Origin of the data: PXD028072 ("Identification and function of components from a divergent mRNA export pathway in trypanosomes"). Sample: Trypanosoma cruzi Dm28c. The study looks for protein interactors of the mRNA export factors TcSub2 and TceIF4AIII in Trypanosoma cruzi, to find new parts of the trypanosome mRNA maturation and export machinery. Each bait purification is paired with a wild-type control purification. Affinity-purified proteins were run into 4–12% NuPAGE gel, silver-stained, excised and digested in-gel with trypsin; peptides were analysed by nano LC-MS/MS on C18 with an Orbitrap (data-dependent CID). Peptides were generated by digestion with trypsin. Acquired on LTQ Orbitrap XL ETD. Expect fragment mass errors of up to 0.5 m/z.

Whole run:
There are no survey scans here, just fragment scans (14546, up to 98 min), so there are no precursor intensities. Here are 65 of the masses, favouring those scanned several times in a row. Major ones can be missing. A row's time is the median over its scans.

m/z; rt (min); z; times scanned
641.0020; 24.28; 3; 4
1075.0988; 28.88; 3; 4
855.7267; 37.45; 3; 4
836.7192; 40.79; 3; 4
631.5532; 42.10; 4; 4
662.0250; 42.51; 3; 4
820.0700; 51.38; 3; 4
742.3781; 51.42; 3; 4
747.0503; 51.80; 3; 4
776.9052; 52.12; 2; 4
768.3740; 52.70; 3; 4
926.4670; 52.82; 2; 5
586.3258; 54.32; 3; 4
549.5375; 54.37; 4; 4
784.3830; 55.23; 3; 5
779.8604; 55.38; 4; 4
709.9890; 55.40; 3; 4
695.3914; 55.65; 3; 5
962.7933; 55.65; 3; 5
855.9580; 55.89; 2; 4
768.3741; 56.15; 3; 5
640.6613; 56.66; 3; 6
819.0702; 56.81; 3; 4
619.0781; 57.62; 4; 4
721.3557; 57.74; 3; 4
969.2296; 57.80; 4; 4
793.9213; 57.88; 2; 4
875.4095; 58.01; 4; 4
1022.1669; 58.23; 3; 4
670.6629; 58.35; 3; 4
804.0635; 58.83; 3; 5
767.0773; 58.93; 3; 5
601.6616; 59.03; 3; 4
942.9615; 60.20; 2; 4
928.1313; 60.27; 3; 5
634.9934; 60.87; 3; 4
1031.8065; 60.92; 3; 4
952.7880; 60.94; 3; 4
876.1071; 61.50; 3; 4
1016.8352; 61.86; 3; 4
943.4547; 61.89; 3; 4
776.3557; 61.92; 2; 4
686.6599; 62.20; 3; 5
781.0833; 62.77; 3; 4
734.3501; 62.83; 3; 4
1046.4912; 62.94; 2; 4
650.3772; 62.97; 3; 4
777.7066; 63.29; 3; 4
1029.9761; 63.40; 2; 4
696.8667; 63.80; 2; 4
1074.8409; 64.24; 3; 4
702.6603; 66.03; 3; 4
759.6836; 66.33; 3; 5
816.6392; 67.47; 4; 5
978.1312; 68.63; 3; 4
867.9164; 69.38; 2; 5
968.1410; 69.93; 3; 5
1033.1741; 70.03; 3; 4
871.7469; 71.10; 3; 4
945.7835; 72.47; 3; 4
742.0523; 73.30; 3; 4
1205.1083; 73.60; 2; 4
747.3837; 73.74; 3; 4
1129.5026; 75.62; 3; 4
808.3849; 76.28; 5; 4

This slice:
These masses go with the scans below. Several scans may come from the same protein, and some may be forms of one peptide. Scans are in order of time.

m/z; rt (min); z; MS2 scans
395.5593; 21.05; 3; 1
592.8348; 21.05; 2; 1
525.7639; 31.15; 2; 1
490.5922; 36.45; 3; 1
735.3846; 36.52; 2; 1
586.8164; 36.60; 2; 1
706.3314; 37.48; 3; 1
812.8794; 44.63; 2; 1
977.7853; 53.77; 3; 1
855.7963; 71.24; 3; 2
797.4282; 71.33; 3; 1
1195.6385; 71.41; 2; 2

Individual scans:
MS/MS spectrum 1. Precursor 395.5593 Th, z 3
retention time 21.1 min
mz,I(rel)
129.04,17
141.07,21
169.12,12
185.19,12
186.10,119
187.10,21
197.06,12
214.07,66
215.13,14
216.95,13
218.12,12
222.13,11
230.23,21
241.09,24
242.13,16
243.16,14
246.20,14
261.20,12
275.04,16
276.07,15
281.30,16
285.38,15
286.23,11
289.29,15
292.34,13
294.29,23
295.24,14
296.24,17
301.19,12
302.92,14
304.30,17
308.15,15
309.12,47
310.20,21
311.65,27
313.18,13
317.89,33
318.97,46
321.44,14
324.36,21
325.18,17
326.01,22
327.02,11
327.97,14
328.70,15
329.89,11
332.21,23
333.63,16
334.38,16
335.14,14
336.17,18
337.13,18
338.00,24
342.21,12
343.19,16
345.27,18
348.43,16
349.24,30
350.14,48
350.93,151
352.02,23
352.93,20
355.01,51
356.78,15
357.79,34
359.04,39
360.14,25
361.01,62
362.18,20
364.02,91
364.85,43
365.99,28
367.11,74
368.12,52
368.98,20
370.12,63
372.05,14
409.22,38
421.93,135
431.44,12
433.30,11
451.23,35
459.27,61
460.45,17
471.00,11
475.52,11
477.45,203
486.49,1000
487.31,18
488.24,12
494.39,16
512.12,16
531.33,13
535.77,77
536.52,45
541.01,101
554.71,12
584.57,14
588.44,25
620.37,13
Peak annotations:
186.10 a_2
214.07 b_2
294.29 y_5^2
350.93 y_6^2
364.02 b_7^2
421.93 y_8^2
459.27 y_4
460.45 y_4 iso1
477.45 y_9-H2O^2
486.49 y_9^2
Potential peptides: {"NVEAAIKPNTK": "98%"}
Source protein: plant cystathionine gamma-synthase (TCDM_00169, V5DUQ5)

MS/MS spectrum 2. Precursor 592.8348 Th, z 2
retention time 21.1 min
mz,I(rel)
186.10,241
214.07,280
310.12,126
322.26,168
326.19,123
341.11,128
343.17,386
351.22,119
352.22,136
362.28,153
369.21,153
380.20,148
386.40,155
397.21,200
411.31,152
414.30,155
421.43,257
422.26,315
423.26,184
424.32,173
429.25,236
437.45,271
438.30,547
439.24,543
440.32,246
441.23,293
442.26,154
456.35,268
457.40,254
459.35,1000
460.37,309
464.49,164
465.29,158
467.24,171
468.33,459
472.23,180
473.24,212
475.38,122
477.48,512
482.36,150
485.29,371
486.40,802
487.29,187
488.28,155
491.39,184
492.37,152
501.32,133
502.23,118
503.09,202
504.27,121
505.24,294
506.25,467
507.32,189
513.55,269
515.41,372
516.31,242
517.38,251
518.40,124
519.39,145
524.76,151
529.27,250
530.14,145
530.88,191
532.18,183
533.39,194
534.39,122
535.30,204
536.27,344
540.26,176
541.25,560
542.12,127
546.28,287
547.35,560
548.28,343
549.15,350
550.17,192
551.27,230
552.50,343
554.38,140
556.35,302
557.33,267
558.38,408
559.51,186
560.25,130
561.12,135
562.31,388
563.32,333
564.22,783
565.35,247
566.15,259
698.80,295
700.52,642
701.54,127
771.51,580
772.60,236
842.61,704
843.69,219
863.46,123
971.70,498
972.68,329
Peak annotations:
186.10 a_2
326.19 b_3-NH3
343.17 b_3
362.28 y_3
397.21 b_4-NH3
414.30 b_4
459.35 y_4
460.37 y_4 iso1
485.29 b_5
486.40 y_9^2
700.52 y_6
701.54 y_6 iso1
771.51 y_7
772.60 y_7 iso1
842.61 y_8
843.69 y_8 iso1
971.70 y_9
972.68 y_9 iso1
Potential peptides: {"NVEAAIKPNTK": "99%"}
Source protein: plant cystathionine gamma-synthase (TCDM_00169, V5DUQ5)

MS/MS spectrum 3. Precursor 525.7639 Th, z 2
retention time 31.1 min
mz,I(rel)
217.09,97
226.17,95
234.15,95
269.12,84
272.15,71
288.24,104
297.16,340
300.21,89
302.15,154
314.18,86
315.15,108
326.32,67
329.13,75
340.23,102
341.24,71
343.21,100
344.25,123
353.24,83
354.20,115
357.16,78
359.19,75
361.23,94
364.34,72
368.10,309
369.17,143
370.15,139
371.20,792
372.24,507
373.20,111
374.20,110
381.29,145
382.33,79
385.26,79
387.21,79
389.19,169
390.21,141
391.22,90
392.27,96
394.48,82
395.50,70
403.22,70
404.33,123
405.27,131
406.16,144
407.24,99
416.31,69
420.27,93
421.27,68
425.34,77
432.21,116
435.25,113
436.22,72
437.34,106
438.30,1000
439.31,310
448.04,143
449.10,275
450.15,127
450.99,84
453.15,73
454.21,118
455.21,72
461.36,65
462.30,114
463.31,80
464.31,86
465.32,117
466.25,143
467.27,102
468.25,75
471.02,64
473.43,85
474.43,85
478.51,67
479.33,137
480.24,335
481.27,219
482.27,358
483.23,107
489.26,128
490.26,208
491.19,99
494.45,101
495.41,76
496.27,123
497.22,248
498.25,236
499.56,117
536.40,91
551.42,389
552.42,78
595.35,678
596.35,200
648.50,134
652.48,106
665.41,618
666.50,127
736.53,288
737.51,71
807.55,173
Peak annotations:
226.17 b_2-H2O
234.15 y_2
297.16 b_3-H2O
315.15 b_3
364.34 y_3-NH3
381.29 y_3
420.27 y_4-H2O
438.30 y_4
439.31 y_4 iso1
461.36 y_9^2
482.27 b_5-H2O
551.42 y_5
552.42 y_5 iso1
595.35 b_6-H2O
665.41 y_6
666.50 y_6 iso1
736.53 y_7
737.51 y_7 iso1
807.55 y_8
Potential peptides: {"ENAANIGFSK": "99%"}
Source protein: Ribosomal protein S29 (TCDM_13852, V5BGT2)

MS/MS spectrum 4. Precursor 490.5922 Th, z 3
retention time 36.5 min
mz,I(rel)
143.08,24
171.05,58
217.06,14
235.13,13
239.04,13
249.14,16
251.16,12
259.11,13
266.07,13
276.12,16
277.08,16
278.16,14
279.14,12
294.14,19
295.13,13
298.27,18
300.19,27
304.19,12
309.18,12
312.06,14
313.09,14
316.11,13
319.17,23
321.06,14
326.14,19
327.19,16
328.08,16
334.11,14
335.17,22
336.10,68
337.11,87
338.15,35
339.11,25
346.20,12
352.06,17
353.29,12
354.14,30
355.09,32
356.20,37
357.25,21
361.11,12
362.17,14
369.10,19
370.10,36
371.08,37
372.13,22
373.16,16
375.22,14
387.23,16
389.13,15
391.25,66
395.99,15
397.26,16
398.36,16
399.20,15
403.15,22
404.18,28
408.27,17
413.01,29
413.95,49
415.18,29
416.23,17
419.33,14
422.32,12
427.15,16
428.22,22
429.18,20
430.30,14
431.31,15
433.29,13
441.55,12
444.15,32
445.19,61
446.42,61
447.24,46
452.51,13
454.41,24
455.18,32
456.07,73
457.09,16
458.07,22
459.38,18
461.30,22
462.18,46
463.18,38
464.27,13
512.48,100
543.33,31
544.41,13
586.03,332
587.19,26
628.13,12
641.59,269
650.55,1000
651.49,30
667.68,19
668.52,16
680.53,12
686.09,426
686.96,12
Peak annotations:
143.08 a_2
171.05 b_2
300.19 b_3
446.42 y_4
512.48 y_9^2
543.33 y_5
544.41 y_5 iso1
586.03 y_10^2
641.59 y_11-H2O^2
650.55 y_11^2
686.09 y_12^2
Potential peptides: {"VAEFLETHPAVEK": "99%"}
Source protein: plant cystathionine gamma-synthase (TCDM_00169, V5DUQ5)

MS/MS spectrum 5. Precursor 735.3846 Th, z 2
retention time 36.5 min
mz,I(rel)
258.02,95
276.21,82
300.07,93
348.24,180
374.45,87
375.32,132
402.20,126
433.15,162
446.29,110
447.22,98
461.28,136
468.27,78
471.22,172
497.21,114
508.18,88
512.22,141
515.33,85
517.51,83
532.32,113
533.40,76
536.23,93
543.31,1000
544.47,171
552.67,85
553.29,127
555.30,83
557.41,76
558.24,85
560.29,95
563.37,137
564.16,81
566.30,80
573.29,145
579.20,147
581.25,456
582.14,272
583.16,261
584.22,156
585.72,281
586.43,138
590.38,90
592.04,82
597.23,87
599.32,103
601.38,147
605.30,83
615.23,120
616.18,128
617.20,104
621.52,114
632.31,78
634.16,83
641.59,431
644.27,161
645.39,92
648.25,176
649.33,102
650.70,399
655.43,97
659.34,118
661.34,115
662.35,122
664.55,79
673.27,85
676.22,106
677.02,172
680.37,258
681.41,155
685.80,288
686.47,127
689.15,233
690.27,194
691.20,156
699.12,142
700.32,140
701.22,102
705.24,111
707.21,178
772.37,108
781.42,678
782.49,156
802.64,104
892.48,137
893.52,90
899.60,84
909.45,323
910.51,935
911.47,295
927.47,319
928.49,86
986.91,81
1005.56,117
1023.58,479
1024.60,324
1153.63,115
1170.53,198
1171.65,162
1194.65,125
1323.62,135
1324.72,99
The same neutral mass as scan 4, at another charge and at about the same time. Shared peaks include scan 4's b_3, y_4, y_5, y_11^2 and y_12^2.
Peak annotations:
276.21 y_2
300.07 b_3
375.32 y_3
446.29 y_4
447.22 b_4
532.32 a_5
543.31 y_5
544.47 y_5 iso1
560.29 b_5
650.70 y_11^2
662.35 y_6-H2O or b_12^2
680.37 y_6
685.80 y_12^2
772.37 b_7-H2O
781.42 y_7
782.49 y_7 iso1
892.48 y_8-H2O
893.52 y_8-H2O iso1
909.45 b_8-H2O
910.51 y_8
911.47 y_8 iso1
927.47 b_8
928.49 b_8 iso1
1005.56 y_9-H2O
1023.58 y_9
1153.63 y_10-NH3
1170.53 y_10
1171.65 y_10 iso1
1194.65 b_11
1323.62 b_12
1324.72 b_12 iso1
Potential peptides: {"VAEFLETHPAVEK": "99%"}
Source protein: plant cystathionine gamma-synthase (TCDM_00169, V5DUQ5)

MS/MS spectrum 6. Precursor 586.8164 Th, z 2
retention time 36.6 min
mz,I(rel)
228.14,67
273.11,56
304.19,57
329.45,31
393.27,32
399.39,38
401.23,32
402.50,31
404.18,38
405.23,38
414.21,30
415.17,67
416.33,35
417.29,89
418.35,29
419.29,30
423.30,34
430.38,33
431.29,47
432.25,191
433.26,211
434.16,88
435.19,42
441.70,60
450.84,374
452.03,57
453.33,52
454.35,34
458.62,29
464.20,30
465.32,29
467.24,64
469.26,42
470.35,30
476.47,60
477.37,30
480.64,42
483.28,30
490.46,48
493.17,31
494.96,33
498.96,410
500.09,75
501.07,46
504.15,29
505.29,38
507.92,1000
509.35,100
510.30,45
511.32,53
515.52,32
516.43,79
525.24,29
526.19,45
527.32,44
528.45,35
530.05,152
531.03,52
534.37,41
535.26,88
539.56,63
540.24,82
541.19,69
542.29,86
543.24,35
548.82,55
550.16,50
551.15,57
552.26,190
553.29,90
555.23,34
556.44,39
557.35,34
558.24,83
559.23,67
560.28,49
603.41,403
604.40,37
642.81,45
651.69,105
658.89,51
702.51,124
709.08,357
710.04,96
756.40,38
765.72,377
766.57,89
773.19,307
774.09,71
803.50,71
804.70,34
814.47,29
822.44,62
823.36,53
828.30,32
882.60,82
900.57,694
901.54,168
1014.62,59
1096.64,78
Peak annotations:
273.11 b_3
304.19 y_2
417.29 y_3
418.35 y_3 iso1
450.84 y_8^2
453.33 b_5-H2O
498.96 y_9-H2O^2
507.92 y_9^2
516.43 y_4
542.29 a_6
552.26 b_6-H2O
603.41 y_5
604.40 y_5 iso1
702.51 y_6
756.40 b_8
803.50 y_7
804.70 y_7 iso1
882.60 y_8-H2O
900.57 y_8
901.54 y_8 iso1
1014.62 y_9
Potential peptides: {"SANPTVSVLER": "99%"}
Source protein: plant cystathionine gamma-synthase (TCDM_00169, V5DUQ5)

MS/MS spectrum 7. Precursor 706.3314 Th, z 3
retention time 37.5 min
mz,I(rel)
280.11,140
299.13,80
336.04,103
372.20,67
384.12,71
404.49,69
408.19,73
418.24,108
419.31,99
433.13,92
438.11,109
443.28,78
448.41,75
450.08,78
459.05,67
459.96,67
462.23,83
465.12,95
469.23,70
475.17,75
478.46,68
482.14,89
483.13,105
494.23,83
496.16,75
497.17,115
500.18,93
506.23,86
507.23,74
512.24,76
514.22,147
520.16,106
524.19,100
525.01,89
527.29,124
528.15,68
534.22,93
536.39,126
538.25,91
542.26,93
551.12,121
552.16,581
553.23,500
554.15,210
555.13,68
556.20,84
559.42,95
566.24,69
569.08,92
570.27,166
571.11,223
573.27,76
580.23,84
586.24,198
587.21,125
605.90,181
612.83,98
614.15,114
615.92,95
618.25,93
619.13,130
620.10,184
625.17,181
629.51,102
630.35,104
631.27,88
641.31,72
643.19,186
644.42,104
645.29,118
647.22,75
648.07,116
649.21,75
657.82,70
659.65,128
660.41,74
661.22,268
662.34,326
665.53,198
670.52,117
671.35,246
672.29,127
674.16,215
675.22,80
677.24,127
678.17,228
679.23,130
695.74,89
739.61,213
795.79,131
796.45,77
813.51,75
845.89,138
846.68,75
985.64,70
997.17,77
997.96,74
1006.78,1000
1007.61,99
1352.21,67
Peak annotations: -
Potential peptides: unknown

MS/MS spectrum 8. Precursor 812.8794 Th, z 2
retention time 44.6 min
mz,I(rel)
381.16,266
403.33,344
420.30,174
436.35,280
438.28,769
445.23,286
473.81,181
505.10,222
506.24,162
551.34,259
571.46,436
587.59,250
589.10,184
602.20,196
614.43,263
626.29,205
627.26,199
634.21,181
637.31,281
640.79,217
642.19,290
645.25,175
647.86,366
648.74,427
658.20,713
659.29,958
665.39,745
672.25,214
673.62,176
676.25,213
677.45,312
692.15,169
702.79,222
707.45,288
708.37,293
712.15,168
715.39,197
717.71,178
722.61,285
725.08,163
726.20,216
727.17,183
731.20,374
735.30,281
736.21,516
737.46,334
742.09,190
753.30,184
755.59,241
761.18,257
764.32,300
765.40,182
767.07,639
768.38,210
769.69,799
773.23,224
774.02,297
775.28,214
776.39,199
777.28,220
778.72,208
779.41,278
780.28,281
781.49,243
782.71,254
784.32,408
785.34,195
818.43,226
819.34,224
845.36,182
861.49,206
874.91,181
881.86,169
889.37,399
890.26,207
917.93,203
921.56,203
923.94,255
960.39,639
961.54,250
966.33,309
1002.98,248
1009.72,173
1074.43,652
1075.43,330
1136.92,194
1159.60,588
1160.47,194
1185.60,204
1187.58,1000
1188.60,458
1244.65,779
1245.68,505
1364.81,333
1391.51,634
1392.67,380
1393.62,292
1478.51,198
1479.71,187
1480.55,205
Against scan 3, the neutral mass is about 574.23 Da heavier. Recurring here: scan 3's y_3, y_4, y_5, y_6 and y_7. Shifted by that mass: scan 3's b_3 to 889.37 (b_7 here).
Peak annotations:
381.16 y_3
438.28 y_4
551.34 y_5
665.39 y_6
676.25 a_5
677.45 y_12^2
736.21 y_7
818.43 b_6
889.37 b_7
890.26 b_7 iso1
921.56 y_9
960.39 b_8
961.54 b_8 iso1
1074.43 b_9
1075.43 b_9 iso1
1187.58 b_10
1188.60 b_10 iso1
1244.65 b_11
1245.68 b_11 iso1
1391.51 b_12
1392.67 b_12 iso1
Potential peptides: {"(pyro)-QC(cam)FRENAANIGFSK": "99%"}
Source protein: Ribosomal protein S29 (TCDM_13852, V5BGT2)

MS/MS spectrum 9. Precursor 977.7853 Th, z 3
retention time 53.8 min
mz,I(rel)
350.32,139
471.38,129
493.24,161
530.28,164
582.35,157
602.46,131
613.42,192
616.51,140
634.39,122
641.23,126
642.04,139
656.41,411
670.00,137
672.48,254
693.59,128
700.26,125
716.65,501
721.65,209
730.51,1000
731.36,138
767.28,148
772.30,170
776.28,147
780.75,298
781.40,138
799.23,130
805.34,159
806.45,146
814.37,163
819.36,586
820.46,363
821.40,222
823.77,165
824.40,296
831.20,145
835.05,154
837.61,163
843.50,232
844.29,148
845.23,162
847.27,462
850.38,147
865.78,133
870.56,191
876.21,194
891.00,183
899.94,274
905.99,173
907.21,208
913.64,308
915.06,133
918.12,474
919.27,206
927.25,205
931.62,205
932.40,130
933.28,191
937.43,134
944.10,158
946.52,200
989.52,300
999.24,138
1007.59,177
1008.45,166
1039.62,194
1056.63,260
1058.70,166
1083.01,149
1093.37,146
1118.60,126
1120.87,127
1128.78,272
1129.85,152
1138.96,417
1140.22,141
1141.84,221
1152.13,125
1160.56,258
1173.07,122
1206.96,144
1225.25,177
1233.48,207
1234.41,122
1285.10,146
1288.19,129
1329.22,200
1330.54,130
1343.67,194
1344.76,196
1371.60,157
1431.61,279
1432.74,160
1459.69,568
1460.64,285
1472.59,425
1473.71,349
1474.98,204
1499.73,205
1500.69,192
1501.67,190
Peak annotations: -
Potential peptides: unassigned

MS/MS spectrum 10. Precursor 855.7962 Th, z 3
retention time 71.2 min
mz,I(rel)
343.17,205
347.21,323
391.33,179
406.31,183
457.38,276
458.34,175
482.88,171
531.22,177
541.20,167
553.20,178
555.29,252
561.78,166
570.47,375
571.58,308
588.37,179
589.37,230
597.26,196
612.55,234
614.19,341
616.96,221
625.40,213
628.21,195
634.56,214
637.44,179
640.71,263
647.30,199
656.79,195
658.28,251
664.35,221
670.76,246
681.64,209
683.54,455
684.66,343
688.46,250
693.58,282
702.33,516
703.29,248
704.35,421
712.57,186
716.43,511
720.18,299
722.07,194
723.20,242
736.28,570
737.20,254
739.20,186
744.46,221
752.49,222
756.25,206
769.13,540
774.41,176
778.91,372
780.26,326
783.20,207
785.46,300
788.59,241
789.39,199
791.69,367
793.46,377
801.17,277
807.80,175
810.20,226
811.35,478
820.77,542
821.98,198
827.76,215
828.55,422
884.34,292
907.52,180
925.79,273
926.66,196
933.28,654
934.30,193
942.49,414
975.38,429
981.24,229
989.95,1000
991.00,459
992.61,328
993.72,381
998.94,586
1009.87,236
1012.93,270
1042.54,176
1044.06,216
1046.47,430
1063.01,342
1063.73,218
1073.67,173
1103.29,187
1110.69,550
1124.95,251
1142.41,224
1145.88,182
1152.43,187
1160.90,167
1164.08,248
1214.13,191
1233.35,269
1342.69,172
Peak annotations:
343.17 b_3
347.21 y_3
457.38 b_4
570.47 b_5
588.37 y_5
683.54 b_6
702.33 b_13^2
704.35 y_12^2
716.43 y_6
907.52 b_9-H2O
925.79 b_17^2 or b_9
942.49 y_17^2
989.95 b_18^2
992.61 y_8
998.94 y_18^2
1046.47 b_19^2
1063.73 y_9
1160.90 b_21^2
Potential peptides: {"LTQNILGNAM(ox)SPFVAYLQLQTVK": "99%"}
Source protein: plant cystathionine gamma-synthase (TCDM_00169, V5DUQ5)

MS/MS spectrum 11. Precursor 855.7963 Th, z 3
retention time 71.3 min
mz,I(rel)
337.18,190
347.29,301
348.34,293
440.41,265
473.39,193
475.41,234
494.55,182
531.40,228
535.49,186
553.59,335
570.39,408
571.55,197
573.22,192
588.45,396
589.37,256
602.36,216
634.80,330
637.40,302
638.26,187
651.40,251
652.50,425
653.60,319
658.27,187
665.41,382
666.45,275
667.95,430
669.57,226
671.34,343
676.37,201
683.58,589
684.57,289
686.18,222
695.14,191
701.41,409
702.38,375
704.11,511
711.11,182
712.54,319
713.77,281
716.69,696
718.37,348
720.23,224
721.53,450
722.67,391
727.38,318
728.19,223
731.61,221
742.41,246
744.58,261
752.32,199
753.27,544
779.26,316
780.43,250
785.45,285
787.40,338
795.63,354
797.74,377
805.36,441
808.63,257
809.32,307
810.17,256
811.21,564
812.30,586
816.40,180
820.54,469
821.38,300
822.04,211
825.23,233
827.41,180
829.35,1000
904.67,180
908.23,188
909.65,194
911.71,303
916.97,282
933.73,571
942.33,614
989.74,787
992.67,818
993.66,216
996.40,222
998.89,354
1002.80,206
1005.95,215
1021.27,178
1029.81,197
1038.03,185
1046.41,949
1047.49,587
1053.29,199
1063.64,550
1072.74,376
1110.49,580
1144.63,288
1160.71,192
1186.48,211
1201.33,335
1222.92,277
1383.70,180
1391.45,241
Same precursor as scan 10 and at about the same time. The peaks in common include scan 10's b_21^2, y_3, y_5, y_8, y_9, y_12^2, y_17^2 and y_18^2.
Peak annotations:
347.29 y_3
475.41 y_4
570.39 b_5
571.55 b_5 iso1
588.45 y_5
683.58 b_6
684.57 b_6 iso1
695.14 y_12-H2O^2
704.11 y_12^2
787.40 b_15^2
904.67 y_16-H2O^2
942.33 y_17^2
989.74 b_18^2
992.67 y_8
993.66 y_8 iso1
998.89 y_18^2
1046.41 b_19^2
1063.64 y_9
1072.74 b_10
1110.49 b_20^2
1160.71 b_21^2
1201.33 b_22-H2O^2
Potential peptides: {"LTQNILGNAM(ox)SPFVAYLQLQTVK": "99%"}
Source protein: plant cystathionine gamma-synthase (TCDM_00169, V5DUQ5)

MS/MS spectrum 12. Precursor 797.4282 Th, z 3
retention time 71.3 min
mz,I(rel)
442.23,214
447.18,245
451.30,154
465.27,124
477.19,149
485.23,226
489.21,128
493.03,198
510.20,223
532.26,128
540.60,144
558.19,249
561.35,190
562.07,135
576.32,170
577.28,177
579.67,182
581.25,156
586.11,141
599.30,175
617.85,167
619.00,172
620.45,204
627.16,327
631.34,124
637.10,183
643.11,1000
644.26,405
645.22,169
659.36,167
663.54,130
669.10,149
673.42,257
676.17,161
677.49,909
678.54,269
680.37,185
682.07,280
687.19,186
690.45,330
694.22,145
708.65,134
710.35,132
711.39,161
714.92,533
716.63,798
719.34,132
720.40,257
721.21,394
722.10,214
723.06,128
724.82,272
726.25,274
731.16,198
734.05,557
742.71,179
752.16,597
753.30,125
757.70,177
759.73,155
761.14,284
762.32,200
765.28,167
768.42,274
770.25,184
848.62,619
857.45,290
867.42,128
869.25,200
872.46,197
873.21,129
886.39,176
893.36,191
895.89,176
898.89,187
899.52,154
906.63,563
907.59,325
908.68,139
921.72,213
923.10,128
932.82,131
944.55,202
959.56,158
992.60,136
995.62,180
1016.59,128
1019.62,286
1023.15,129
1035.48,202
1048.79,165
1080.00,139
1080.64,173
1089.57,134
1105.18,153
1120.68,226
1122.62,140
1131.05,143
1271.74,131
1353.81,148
Peak annotations:
447.18 b_4
576.32 b_5
577.28 y_5
627.16 b_12-H2O^2
677.49 b_6
678.54 b_6 iso1
690.45 y_6
716.63 y_13^2
734.05 b_14-H2O^2
857.45 y_16^2
906.63 y_8
959.56 b_9
1019.62 y_9
1089.57 y_20^2
1120.68 y_10
1122.62 b_21^2
Potential peptides: {"LVFSETPANPTLTLTDLTELSK": "99%"}
Source protein: plant cystathionine gamma-synthase (TCDM_00169, V5DUQ5)

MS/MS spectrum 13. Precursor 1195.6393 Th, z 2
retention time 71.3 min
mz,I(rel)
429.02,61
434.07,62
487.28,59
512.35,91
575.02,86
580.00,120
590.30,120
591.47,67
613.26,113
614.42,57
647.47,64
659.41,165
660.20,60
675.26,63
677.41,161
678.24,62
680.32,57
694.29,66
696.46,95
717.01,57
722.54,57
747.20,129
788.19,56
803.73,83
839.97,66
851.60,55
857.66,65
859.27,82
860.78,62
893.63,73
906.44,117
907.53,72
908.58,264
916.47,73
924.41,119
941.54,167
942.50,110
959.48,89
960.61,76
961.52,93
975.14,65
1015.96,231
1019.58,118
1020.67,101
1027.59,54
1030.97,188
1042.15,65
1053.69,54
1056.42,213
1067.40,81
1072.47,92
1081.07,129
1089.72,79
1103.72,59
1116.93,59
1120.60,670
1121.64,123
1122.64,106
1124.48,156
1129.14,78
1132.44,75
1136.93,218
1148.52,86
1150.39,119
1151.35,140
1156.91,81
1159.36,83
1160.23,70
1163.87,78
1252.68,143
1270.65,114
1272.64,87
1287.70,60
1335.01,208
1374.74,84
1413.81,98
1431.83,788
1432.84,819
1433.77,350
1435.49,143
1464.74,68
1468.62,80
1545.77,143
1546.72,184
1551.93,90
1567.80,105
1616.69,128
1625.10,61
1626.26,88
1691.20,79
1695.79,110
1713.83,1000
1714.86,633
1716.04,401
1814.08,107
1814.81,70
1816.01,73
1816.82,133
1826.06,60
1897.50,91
Same neutral mass as scan 12, at another charge and at about the same time. Recurring here: scan 12's b_6, b_9, y_8, y_9, y_10, y_16^2 and y_20^2.
Peak annotations:
659.41 b_6-H2O
677.41 b_6
678.24 b_6 iso1
857.66 y_16^2
906.44 y_8
907.53 y_8 iso1
941.54 b_9-H2O
959.48 b_9
1015.96 y_19^2
1019.58 y_9
1056.42 b_10
1089.72 y_20^2
1103.72 y_10-NH3
1120.60 y_10
1121.64 y_10 iso1
1252.68 b_12-H2O
1270.65 b_12
1413.81 y_13-H2O
1431.83 y_13
1432.84 y_13 iso1
1545.77 y_14
1567.80 b_15-H2O
1616.69 y_15
1713.83 y_16
1714.86 y_16 iso1
1814.08 b_17
1814.81 y_17
1816.01 y_17 iso1
Potential peptides: {"LVFSETPANPTLTLTDLTELSK": "99%"}
Source protein: plant cystathionine gamma-synthase (TCDM_00169, V5DUQ5)

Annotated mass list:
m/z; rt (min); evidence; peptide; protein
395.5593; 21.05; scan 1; NVEAAIKPNTK; plant cystathionine gamma-synthase (V5DUQ5)
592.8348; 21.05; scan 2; NVEAAIKPNTK; plant cystathionine gamma-synthase (V5DUQ5)
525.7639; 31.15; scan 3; ENAANIGFSK; Ribosomal protein S29 (V5BGT2)
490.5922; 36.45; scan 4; VAEFLETHPAVEK; plant cystathionine gamma-synthase (V5DUQ5)
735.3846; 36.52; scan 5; VAEFLETHPAVEK; plant cystathionine gamma-synthase (V5DUQ5)
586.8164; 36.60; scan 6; SANPTVSVLER; plant cystathionine gamma-synthase (V5DUQ5)
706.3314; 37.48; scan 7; not assigned; -
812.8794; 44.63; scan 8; (pyro)-QC(cam)FRENAANIGFSK; Ribosomal protein S29 (V5BGT2)
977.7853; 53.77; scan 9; not assigned; -
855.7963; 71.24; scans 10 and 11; LTQNILGNAM(ox)SPFVAYLQLQTVK; plant cystathionine gamma-synthase (V5DUQ5)
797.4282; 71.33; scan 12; LVFSETPANPTLTLTDLTELSK; plant cystathionine gamma-synthase (V5DUQ5)
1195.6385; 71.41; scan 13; LVFSETPANPTLTLTDLTELSK; plant cystathionine gamma-synthase (V5DUQ5)

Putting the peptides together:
- Scans 1, 2, 4, 5, 6, 10, 11, 12 and 13: 5 peptides of plant cystathionine gamma-synthase (TCDM_00169, V5DUQ5). These scans cover residues 71-81, 151-183, 246-268 and 284-296 of its 408 residues.
- Scans 3 and 8: 2 peptides of Ribosomal protein S29 (TCDM_13852, V5BGT2). These scans cover residues 42-55 of its 57 residues.